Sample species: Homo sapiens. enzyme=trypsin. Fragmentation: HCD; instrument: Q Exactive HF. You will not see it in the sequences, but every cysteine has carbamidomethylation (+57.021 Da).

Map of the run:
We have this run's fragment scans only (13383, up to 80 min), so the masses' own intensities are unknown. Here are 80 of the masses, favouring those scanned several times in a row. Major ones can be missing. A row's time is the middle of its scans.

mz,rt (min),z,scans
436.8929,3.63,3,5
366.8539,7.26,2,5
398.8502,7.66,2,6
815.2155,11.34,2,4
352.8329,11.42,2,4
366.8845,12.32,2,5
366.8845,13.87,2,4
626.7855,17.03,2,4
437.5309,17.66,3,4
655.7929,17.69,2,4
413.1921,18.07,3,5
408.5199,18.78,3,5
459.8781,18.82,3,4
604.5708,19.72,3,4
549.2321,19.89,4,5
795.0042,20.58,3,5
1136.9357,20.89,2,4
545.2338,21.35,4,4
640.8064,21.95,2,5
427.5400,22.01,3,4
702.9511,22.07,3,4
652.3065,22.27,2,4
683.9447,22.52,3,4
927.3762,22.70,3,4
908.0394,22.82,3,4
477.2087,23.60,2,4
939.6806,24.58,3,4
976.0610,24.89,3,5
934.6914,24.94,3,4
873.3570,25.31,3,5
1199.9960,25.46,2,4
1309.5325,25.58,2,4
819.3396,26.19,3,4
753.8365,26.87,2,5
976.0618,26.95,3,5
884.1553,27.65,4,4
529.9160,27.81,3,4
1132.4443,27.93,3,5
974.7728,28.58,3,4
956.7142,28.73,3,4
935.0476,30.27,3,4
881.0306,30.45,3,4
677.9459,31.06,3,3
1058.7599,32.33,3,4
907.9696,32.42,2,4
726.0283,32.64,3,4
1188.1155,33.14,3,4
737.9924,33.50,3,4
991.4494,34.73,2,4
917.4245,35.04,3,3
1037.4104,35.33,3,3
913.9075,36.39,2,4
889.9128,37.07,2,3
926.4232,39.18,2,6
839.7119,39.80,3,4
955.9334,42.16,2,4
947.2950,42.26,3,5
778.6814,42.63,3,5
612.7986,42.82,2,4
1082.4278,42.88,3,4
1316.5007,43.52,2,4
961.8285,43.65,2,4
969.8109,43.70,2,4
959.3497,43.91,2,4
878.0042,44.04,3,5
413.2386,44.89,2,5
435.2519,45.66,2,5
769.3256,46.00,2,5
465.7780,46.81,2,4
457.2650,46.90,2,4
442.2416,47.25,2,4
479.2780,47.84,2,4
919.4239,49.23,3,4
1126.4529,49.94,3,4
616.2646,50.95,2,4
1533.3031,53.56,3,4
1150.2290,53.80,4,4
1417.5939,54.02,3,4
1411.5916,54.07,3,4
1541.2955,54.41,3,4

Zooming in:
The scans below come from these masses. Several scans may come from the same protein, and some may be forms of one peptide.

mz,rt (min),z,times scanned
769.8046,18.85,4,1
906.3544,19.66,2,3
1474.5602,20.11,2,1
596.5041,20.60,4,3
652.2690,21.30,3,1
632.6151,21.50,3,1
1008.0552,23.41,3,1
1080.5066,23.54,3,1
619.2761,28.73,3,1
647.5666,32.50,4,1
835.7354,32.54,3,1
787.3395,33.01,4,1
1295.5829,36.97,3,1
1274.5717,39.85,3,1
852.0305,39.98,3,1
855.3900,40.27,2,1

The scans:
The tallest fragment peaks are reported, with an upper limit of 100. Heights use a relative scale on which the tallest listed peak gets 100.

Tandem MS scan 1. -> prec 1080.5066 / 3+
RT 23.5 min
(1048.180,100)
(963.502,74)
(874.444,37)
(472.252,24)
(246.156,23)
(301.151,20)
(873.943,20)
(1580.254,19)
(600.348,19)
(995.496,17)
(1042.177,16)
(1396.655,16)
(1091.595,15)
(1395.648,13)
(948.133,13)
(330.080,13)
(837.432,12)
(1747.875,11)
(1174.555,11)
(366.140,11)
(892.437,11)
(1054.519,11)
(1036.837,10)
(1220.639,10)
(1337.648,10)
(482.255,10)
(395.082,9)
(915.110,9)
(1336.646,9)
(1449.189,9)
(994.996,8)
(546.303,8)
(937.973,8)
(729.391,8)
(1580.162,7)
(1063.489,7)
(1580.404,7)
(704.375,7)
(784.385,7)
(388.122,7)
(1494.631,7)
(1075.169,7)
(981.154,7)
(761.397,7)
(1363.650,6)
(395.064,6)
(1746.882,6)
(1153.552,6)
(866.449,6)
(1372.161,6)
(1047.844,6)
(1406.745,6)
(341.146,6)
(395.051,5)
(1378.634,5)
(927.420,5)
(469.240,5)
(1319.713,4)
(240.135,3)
Putative peptide: SNVVS[Phospho]PTKNEDNGAPENSVEKPHEKPEAR [95%]
From: La-related protein 4 (LARP4, Q71RC2)
Ion assignments: 246.156 [y2]; 301.151 [b3]; 341.146 [int. PEN]; 469.240 [b5-H3PO4]; 472.252 [y4]; 482.255 [y8^2]; 546.303 [y9^2]; 600.348 [y5]; 729.391 [y6]; 866.449 [y7]; 873.943 [y15^2]; 874.444 [y15^2 M+1]; 937.973 [y17^2]; 963.502 [y8]; 994.996 [y18^2]; 995.496 [y18^2 M+1]; 1047.844 [p-H3PO4^3]; 1091.595 [y9]; 1153.552 [b11-H3PO4]; 1220.639 [y10]; 1319.713 [y11]; 1395.648 [b14-H3PO4]; 1396.655 [b14-H3PO4 M+1]; 1406.745 [y12]; 1746.882 [y15]; 1747.875 [y15 M+1]

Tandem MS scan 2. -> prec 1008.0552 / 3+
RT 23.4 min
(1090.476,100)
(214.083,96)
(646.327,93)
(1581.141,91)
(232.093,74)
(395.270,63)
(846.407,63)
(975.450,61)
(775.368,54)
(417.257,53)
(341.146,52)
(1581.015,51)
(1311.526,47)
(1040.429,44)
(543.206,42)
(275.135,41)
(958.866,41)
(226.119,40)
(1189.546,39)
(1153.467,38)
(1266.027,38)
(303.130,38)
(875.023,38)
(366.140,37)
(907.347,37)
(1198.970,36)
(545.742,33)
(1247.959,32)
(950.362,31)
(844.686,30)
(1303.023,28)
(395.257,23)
Putative peptide: SSGAPQDSDSSATCS[Phospho]ADEVDEAEGGDKNR [35%] / SSGAPQDSDSS[Phospho]ATCSADEVDEAEGGDKNR [20%] / SSGAPQDSDS[Phospho]SATCSADEVDEAEGGDKNR [15%] / SSGAPQDSDSSAT[Phospho]CSADEVDEAEGGDKNR [15%]
The site of the modification is ambiguous.
From: Nuclear receptor corepressor 2 (NCOR2, Q9Y618)
Ion assignments (first sequence): 214.083 [b3-H2O]; 226.119 [int. PQ]; 232.093 [b3]; 275.135 [a4]; 303.130 [b4]; 341.146 [int. PQD]; 417.257 [y3]; 543.206 [int. PQDSD]; 545.742 [y10^2]; 646.327 [y6]; 775.368 [y7]; 846.407 [y8]; 907.347 [y16-H2O^2]; 975.450 [y9]; 1040.429 [y20-H3PO4^2]; 1090.476 [y10]; 1189.546 [y11]; 1198.970 [y23-H3PO4^2]; 1247.959 [y23^2]; 1311.526 [y25-H3PO4^2]

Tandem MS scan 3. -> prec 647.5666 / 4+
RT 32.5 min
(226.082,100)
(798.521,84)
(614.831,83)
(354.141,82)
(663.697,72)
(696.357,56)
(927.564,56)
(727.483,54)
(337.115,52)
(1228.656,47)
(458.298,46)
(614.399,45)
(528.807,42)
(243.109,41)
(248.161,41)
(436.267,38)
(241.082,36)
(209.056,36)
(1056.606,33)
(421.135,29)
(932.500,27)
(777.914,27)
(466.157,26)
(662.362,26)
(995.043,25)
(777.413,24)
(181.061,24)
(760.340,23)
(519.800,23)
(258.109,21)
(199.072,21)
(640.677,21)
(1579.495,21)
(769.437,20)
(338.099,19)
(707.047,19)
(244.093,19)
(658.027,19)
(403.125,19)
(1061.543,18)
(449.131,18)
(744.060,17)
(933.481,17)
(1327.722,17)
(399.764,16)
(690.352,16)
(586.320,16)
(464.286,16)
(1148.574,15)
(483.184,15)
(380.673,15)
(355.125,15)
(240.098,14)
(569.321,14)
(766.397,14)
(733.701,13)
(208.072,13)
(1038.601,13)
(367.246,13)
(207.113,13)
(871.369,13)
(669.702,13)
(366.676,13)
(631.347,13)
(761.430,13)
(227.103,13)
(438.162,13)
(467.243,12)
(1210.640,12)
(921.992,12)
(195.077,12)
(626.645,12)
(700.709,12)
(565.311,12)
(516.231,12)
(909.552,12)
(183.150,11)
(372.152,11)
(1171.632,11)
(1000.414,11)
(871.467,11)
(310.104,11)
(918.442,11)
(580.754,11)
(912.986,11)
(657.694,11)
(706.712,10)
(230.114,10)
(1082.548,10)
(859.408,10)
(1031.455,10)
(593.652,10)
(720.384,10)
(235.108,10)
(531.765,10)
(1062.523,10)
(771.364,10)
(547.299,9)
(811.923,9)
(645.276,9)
Putative peptide: ENQEPLRS[Phospho]PEVGDEEALRPLTK [99%]
From: Nestin (NES, P48681)
Ion assignments: 226.082 [b2-H2O]; 227.103 [int. EP]; 230.114 [int. QE-CO]; 240.098 [int. QE-H2O]; 243.109 [int. NQ]; 244.093 [b2]; 248.161 [y2]; 258.109 [int. QE]; 354.141 [b3-H2O]; 355.125 [b3-NH3]; 367.246 [int. PLR]; 372.152 [b3]; 399.764 [y7^2]; 458.298 [y4]; 464.286 [y8^2]; 483.184 [b4-H2O]; 519.800 [y9-H2O^2]; 528.807 [y9^2]; 586.320 [y10^2]; 614.399 [y5]; 614.831 [y11^2]; 696.357 [y18^3]; 727.483 [y6]; 760.340 [int. PLRS[Phospho]PE]; 777.413 [y14^2]; 777.914 [y14^2 M+1]; 798.521 [y7]; 811.923 [y15-H3PO4^2]; 909.552 [y8-H2O]; 927.564 [y8]; 995.043 [y18-H3PO4^2]; 1038.601 [y9-H2O]; 1056.606 [y9]; 1171.632 [y10]; 1210.640 [y11-H2O]; 1228.656 [y11]; 1327.722 [y12]

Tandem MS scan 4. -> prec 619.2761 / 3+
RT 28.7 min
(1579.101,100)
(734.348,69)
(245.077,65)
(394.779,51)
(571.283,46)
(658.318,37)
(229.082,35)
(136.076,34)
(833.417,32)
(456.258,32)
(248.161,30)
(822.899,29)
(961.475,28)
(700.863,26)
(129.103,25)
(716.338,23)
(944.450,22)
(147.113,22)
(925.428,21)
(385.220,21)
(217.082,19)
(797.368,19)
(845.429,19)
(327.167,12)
Putative peptide: [Acetyl]-ADELS[Phospho]EKQVYDAHTK [99%]
From: Caveolin-1 (CAV1, Q03135)
Ion assignments: 129.103 [y1-H2O]; 136.076 [Imm-Y]; 147.113 [y1]; 217.082 [int. DE-CO]; 229.082 [b2]; 245.077 [int. DE]; 248.161 [y2]; 385.220 [y3]; 456.258 [y4]; 571.283 [y5]; 700.863 [y12-H3PO4^2]; 716.338 [y6-H2O]; 734.348 [y6]; 797.368 [b7-H3PO4]; 822.899 [y14-H3PO4^2]; 833.417 [y7]; 925.428 [b8-H3PO4]; 944.450 [y8-NH3]; 961.475 [y8]

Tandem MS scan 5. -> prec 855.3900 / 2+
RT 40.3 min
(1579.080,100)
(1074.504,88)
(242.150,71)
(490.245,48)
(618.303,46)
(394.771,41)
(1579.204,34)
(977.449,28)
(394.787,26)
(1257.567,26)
Putative peptide: LQINS[Phospho]PPFDQPMSR [90%]
From: Isoform 2 of Cyclin-dependent kinase 17 (CDK17, Q00537-2) (or a close relative)
Ion assignments: 242.150 [b2]; 490.245 [y4]; 618.303 [y5]; 977.449 [b8]; 1074.504 [y9]; 1257.567 [y11-H3PO4]

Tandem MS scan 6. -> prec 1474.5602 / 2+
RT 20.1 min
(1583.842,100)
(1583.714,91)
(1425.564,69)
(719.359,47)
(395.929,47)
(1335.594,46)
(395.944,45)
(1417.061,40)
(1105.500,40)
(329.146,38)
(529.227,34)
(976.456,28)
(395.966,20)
Putative peptide: AQEAEAQS[Phospho]EDDDEDTEEEQGEEKEK [90%]
From: Nucleolar MIF4G domain-containing protein 1 (NOM1, Q5C9Z4)
Ion assignments: 329.146 [b3]; 529.227 [b5]; 719.359 [y6]; 976.456 [y8]; 1105.500 [y9]; 1335.594 [y11]; 1425.564 [p-H3PO4^2]

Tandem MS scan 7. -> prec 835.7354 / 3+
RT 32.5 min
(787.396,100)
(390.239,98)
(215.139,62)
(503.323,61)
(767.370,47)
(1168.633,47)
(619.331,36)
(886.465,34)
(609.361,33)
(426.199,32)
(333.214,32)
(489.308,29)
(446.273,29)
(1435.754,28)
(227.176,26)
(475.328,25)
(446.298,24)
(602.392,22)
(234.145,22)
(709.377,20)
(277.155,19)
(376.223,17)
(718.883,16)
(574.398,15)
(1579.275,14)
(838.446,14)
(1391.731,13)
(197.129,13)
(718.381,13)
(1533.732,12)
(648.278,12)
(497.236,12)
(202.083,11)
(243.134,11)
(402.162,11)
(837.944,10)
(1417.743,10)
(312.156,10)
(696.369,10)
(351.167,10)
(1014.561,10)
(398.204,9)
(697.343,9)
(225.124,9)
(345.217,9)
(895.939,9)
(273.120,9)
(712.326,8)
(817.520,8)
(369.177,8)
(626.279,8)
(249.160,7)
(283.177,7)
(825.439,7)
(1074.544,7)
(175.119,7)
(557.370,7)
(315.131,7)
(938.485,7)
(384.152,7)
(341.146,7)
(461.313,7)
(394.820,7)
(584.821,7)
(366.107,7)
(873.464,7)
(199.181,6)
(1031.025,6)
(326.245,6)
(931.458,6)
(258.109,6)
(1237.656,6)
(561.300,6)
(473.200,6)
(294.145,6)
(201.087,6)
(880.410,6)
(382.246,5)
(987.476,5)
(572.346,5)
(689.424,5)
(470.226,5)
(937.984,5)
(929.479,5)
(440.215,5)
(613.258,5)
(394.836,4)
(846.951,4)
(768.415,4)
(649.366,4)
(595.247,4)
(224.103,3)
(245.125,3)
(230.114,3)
Putative peptide: ELSGGAEAGTVPTS[Phospho]PGKVPEDSLAR [99%]
From: Ras GTPase-activating protein 4 (RASA4, O43374) (or a close relative)
Ion assignments: 175.119 [y1]; 202.083 [int. SGG]; 215.139 [a2]; 225.124 [b2-H2O]; 230.114 [int. AGT]; 243.134 [b2]; 258.109 [int. GAE]; 273.120 [int. SGGA]; 283.177 [int. PGK]; 312.156 [b3-H2O]; 315.131 [int. GGAE]; 366.107 [int. PTS[Phospho]]; 369.177 [b4-H2O]; 382.246 [int. PGKV]; 426.199 [b5-H2O]; 446.273 [y4]; 497.236 [b6-H2O]; 561.300 [y5]; 584.821 [y11^2]; 619.331 [y12-H3PO4^2]; 626.279 [b7-H2O]; 648.278 [int. PTS[Phospho]PGK]; 718.381 [y14-H3PO4^2]; 718.883 [y14-H3PO4^2 M+1]; 767.370 [y14^2]; 787.396 [y7]; 846.951 [y17-H3PO4^2]; 886.465 [y8]; 895.939 [y17^2]; 931.458 [y18^2]; 1014.561 [y9]; 1168.633 [y11]; 1237.656 [y12-H3PO4]; 1435.754 [y14-H3PO4]; 1533.732 [y14]

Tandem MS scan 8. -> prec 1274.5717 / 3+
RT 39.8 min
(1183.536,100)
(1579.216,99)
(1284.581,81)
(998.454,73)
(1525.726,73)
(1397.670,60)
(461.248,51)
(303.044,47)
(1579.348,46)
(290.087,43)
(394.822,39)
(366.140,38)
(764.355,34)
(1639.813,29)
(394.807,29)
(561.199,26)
Putative peptide: STST[Phospho]PNVHM[Oxidation]VSTTAPM[Oxidation]DSNLIQLTGQSFSTDAAGSR [15%] / S[Phospho]TSTPNVHM[Oxidation]VSTTAPM[Oxidation]DSNLIQLTGQSFSTDAAGSR [10%] / STSTPNVHM[Oxidation]VS[Phospho]TTAPM[Oxidation]DSNLIQLTGQSFSTDAAGSR [10%] / STS[Phospho]TPNVHM[Oxidation]VSTTAPM[Oxidation]DSNLIQLTGQSFSTDAAGSR [10%]
The site of the modification is ambiguous.
From: Serine/threonine-protein kinase A-Raf (ARAF, P10398), if the peptide is right
Ion assignments (first sequence): 461.248 [y5]; 561.199 [int. PM[Oxidation]DSN]; 764.355 [y8]; 998.454 [y10]; 1183.536 [y12]; 1284.581 [y13]; 1397.670 [y14]; 1525.726 [y15]

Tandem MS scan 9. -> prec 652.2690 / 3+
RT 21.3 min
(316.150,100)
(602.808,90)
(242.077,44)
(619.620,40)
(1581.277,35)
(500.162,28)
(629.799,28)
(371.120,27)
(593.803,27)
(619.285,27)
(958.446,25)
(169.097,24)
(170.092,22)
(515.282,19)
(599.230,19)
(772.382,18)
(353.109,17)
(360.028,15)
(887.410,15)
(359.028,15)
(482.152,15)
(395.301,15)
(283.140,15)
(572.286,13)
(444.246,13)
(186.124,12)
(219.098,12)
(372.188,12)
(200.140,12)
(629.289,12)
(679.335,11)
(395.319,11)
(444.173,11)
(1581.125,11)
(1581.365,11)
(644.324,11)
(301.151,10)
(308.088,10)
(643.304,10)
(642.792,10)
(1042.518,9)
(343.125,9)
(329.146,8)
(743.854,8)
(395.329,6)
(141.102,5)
Putative peptide: GS[Phospho]DEEVDGKADGAEAKPAE [99%]
From: Myosin-9 (MYH9, P35579)
Ion assignments: 141.102 [int. PA-CO]; 169.097 [int. PA]; 186.124 [int. GK]; 200.140 [int. KA]; 219.098 [y2]; 242.077 [b3-H3PO4]; 301.151 [int. DGK]; 316.150 [y3]; 329.146 [int. GAEA]; 371.120 [b4-H3PO4]; 372.188 [int. DGKA]; 444.246 [y4]; 500.162 [b5-H3PO4]; 515.282 [y5]; 572.286 [y12^2]; 599.230 [b6-H3PO4]; 629.799 [y13^2]; 644.324 [y6]; 679.335 [y14^2]; 743.854 [y15^2]; 772.382 [y8]; 887.410 [y9]; 958.446 [y10]

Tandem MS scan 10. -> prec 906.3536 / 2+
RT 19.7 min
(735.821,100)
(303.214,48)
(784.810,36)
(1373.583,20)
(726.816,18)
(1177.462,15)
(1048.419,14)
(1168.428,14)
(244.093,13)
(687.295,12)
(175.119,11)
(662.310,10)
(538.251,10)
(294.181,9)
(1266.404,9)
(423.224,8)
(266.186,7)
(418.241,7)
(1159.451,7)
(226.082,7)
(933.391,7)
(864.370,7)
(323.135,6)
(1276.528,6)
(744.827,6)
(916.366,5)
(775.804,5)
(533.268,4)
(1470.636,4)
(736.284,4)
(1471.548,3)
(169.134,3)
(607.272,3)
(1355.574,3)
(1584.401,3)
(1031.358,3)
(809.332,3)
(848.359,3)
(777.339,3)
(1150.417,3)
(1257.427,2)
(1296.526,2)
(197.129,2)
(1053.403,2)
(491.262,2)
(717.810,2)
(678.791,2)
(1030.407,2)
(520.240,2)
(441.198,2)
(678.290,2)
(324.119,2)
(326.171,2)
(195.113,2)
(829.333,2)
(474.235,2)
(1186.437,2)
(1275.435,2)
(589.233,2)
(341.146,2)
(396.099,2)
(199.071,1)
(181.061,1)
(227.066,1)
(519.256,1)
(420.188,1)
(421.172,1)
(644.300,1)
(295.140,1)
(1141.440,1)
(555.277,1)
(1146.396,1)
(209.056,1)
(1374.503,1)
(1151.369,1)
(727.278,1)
Putative peptide: ENPPVEDS[Phospho]SDEDDKR [98%]
From: Dolichyl-diphosphooligosaccharide--protein glycosyltransferase subunit STT3B (STT3B, Q8TCJ2)
Ion assignments: 169.134 [int. PV-CO]; 175.119 [y1]; 195.113 [int. PP]; 197.129 [int. PV]; 226.082 [b2-H2O]; 227.066 [b2-NH3]; 244.093 [b2]; 294.181 [int. PPV]; 303.214 [y2]; 323.135 [b3-H2O]; 324.119 [b3-NH3]; 326.171 [int. PVE]; 341.146 [b3]; 418.241 [y3]; 420.188 [b4-H2O]; 421.172 [b4-NH3]; 423.224 [int. PPVE]; 441.198 [int. PVED]; 519.256 [b5-H2O]; 520.240 [b5-NH3]; 533.268 [y4]; 538.251 [int. PPVED]; 589.233 [y10-H3PO4^2]; 644.300 [y5-H2O]; 662.310 [y5]; 687.295 [y12-H3PO4^2]; 727.278 [y12-H2O^2]; 735.821 [y13-H3PO4^2]; 736.284 [y12^2]; 775.804 [y13-H2O^2]; 777.339 [y6]; 784.810 [y13^2]; 864.370 [y7]; 933.391 [y8-H3PO4]; 1048.419 [y9-H3PO4]; 1146.396 [y9]; 1177.462 [y10-H3PO4]; 1257.427 [y10-H2O]; 1275.435 [y10]; 1276.528 [y11-H3PO4]; 1373.583 [y12-H3PO4]; 1374.503 [y11]; 1470.636 [y13-H3PO4]; 1471.548 [y12]

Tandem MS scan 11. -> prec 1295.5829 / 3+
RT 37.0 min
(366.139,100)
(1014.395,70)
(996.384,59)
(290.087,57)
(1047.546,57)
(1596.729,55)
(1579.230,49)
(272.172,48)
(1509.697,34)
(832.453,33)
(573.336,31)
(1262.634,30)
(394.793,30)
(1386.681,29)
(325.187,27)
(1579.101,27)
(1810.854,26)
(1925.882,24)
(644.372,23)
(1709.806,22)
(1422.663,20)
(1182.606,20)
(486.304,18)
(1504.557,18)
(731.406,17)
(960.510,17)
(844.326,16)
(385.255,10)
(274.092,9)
Putative peptide: GSVSHSECST[Phospho]PPQSPLNIDTLSSCSQSQTSASTLPR as its M+1 isotope [45%] / GSVSHSECSTPPQS[Phospho]PLNIDTLSSCSQSQTSASTLPR as its M+1 isotope [25%] / GSVSHSECS[Phospho]TPPQSPLNIDTLSSCSQSQTSASTLPR as its M+1 isotope [20%]
The site of the modification is ambiguous.
From: Disks large homolog 5 (DLG5, Q8TDM6)
Ion assignments (first sequence): 272.172 [y2]; 325.187 [int. PLN]; 385.255 [y3]; 486.304 [y4]; 573.336 [y5]; 644.372 [y6]; 731.406 [y7]; 832.453 [y8]; 844.326 [b8]; 960.510 [y9]; 1014.395 [b10-H3PO4]; 1047.546 [y10]; 1262.634 [y12]; 1386.681 [y26^2]; 1422.663 [y13]; 1509.697 [y14]; 1596.729 [y15]; 1709.806 [y16]; 1810.854 [y17]; 1925.882 [y18]

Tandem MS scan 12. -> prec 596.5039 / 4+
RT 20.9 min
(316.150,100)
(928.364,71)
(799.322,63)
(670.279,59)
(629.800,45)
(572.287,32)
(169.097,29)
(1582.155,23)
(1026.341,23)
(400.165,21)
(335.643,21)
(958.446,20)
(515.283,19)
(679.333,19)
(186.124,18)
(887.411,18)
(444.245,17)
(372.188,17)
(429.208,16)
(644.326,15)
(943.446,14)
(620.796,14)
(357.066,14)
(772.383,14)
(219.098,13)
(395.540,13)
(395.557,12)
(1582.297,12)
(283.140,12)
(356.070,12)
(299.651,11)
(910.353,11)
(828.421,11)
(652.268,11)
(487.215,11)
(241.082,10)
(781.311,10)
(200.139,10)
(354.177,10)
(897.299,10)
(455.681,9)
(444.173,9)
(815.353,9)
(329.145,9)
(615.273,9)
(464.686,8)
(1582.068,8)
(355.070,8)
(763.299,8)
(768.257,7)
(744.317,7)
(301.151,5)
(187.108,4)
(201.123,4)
Relative to scan 9, the neutral mass is about 428.20 Da heavier. Recurring here: that scan's y5, y6, y8, y9, y10, y12^2, y13^2 and y14^2.
Putative peptide: KGAGDGS[Phospho]DEEVDGKADGAEAKPAE [98%]
From: Myosin-9 (MYH9, P35579)
Ion assignments: 169.097 [b2-NH3]; 186.124 [b2]; 200.139 [int. KA]; 219.098 [y2]; 301.151 [int. DGK]; 316.150 [y3]; 329.145 [int. GAEA]; 335.643 [b8-H3PO4^2]; 372.188 [int. DGKA]; 400.165 [b9-H3PO4^2]; 429.208 [b5]; 444.245 [y4]; 464.686 [b10-H3PO4^2]; 515.283 [y5]; 572.287 [y12^2]; 620.796 [y13-H2O^2]; 629.800 [y13^2]; 644.326 [y6]; 652.268 [y19^3]; 670.279 [b8-H3PO4]; 679.333 [y14^2]; 768.257 [b8]; 772.383 [y8]; 799.322 [b9-H3PO4]; 887.411 [y9]; 897.299 [b9]; 928.364 [b10-H3PO4]; 958.446 [y10]; 1026.341 [b10]

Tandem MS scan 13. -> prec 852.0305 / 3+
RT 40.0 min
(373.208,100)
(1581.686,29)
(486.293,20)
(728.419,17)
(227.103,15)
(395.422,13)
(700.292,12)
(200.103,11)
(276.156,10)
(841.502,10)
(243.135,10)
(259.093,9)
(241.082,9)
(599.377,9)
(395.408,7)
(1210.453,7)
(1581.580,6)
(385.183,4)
Putative peptide: AQGQADESS[Phospho]ENEEEEIELIPEK [50%] / AQGQADES[Phospho]SENEEEEIELIPEK [40%]
The site of the modification is ambiguous.
From: Jerky protein homolog-like (JRKL, Q9Y4A0)
Ion assignments (first sequence): 200.103 [b2]; 227.103 [int. PE]; 241.082 [int. EE-H2O]; 243.135 [int. EI]; 259.093 [int. EE]; 276.156 [y2]; 373.208 [y3]; 385.183 [b4]; 486.293 [y4]; 599.377 [y5]; 700.292 [b7]; 728.419 [y6]; 841.502 [y7]

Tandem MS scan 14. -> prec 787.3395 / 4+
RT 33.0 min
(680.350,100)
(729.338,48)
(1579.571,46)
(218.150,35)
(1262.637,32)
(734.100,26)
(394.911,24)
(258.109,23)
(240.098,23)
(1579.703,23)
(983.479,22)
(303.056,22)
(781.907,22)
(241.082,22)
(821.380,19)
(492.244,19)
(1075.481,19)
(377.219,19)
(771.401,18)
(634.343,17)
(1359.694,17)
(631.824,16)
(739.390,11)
Putative peptide: QEASTGQS[Phospho]PEDHASLAPPLS[Phospho]PDHSSLEAK [55%] / QEAS[Phospho]TGQSPEDHASLAPPLS[Phospho]PDHSSLEAK [15%] / QEASTGQSPEDHAS[Phospho]LAPPLS[Phospho]PDHSSLEAK [10%] / QEAST[Phospho]GQSPEDHASLAPPLS[Phospho]PDHSSLEAK [5%]
The site of the modification is ambiguous.
From: Nestin (NES, P48681)
Ion assignments (first sequence): 218.150 [y2]; 240.098 [b2-H2O]; 241.082 [b2-NH3]; 258.109 [b2]; 492.244 [y9^2]; 631.824 [y12-H3PO4^2]; 634.343 [y6]; 680.350 [y13-H3PO4^2]; 729.338 [y13^2]; 771.401 [y7]; 983.479 [y9]; 1262.637 [y12-H3PO4]; 1359.694 [y13-H3PO4]

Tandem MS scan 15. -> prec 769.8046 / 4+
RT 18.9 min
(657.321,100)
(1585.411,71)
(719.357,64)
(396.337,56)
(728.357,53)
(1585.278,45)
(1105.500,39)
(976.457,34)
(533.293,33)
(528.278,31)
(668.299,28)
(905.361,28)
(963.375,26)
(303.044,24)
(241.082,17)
Against scan 6, the neutral mass is about 128.08 Da heavier. Recurring here: scan 6's y6, y8 and y9. Shifted by that mass: that scan's b5 to 657.321 (b6 here).
Putative peptide: KAQEAEAQS[Phospho]EDDDEDTEEEQGEEKEK [90%]
From: Nucleolar MIF4G domain-containing protein 1 (NOM1, Q5C9Z4)
Ion assignments: 528.278 [b5]; 533.293 [y4]; 657.321 [b6]; 668.299 [y11^2]; 719.357 [y6]; 728.357 [b7]; 905.361 [y15^2]; 976.457 [y8]; 1105.500 [y9]

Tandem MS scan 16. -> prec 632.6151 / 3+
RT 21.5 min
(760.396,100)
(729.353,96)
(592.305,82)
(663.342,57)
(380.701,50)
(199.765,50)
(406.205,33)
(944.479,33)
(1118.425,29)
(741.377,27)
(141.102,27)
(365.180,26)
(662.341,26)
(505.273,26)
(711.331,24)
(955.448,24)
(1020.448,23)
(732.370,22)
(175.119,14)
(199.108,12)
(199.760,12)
Putative peptide: GGSDGTPRGS[Phospho]PSPASVSSGR [90%]
From: Serine/threonine-protein kinase A-Raf (ARAF, P10398)
Ion assignments: 175.119 [y1]; 199.108 [int. TP]; 380.701 [y8^2]; 406.205 [y4]; 505.273 [y5]; 592.305 [y6]; 662.341 [y14-H3PO4^2]; 663.342 [y7]; 711.331 [y14^2]; 741.377 [y16-H3PO4^2]; 760.396 [y8]; 944.479 [y10]; 1118.425 [b12-H2O]

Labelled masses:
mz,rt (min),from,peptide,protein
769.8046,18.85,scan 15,KAQEAEAQS[Phospho]EDDDEDTEEEQGEEKEK,NOM1
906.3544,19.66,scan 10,ENPPVEDS[Phospho]SDEDDKR,STT3B
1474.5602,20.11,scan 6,AQEAEAQS[Phospho]EDDDEDTEEEQGEEKEK,NOM1
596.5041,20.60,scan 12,KGAGDGS[Phospho]DEEVDGKADGAEAKPAE,MYH9
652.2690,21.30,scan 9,GS[Phospho]DEEVDGKADGAEAKPAE,MYH9
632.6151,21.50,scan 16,GGSDGTPRGS[Phospho]PSPASVSSGR,ARAF
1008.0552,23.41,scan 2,SSGAPQDSDSSATCS[Phospho]ADEVDEAEGGDKNR (site uncertain),NCOR2
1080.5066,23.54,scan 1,SNVVS[Phospho]PTKNEDNGAPENSVEKPHEKPEAR,LARP4
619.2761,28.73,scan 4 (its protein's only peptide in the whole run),[Acetyl]-ADELS[Phospho]EKQVYDAHTK,CAV1 (rests on one peptide)
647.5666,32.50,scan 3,ENQEPLRS[Phospho]PEVGDEEALRPLTK,NES
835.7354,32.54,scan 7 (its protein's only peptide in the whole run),ELSGGAEAGTVPTS[Phospho]PGKVPEDSLAR,RASA4 (or a close relative) (rests on one peptide)
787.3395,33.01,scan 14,QEASTGQS[Phospho]PEDHASLAPPLS[Phospho]PDHSSLEAK (site uncertain),NES
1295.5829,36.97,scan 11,GSVSHSECST[Phospho]PPQSPLNIDTLSSCSQSQTSASTLPR as its M+1 isotope (site uncertain),DLG5
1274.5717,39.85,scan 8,STST[Phospho]PNVHM[Oxidation]VSTTAPM[Oxidation]DSNLIQLTGQSFSTDAAGSR (only a guess),"ARAF, if the peptide is right"
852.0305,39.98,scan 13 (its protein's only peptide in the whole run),AQGQADESS[Phospho]ENEEEEIELIPEK (site uncertain),JRKL (rests on one peptide)
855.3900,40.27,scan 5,LQINS[Phospho]PPFDQPMSR,CDK17 (or a close relative)

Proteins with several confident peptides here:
- Scans 3 and 14: 2 peptides of Nestin (NES, P48681). These scans cover residues 452-480 and 673-694 of its 1621 residues.
- Scans 6 and 15: 2 peptides of Nucleolar MIF4G domain-containing protein 1 (NOM1, Q5C9Z4). These scans cover residues 272-297 of its 860 residues.
- Scans 9 and 12: 2 peptides of Myosin-9 (MYH9, P35579). These scans cover residues 1937-1960 of its 1960 residues.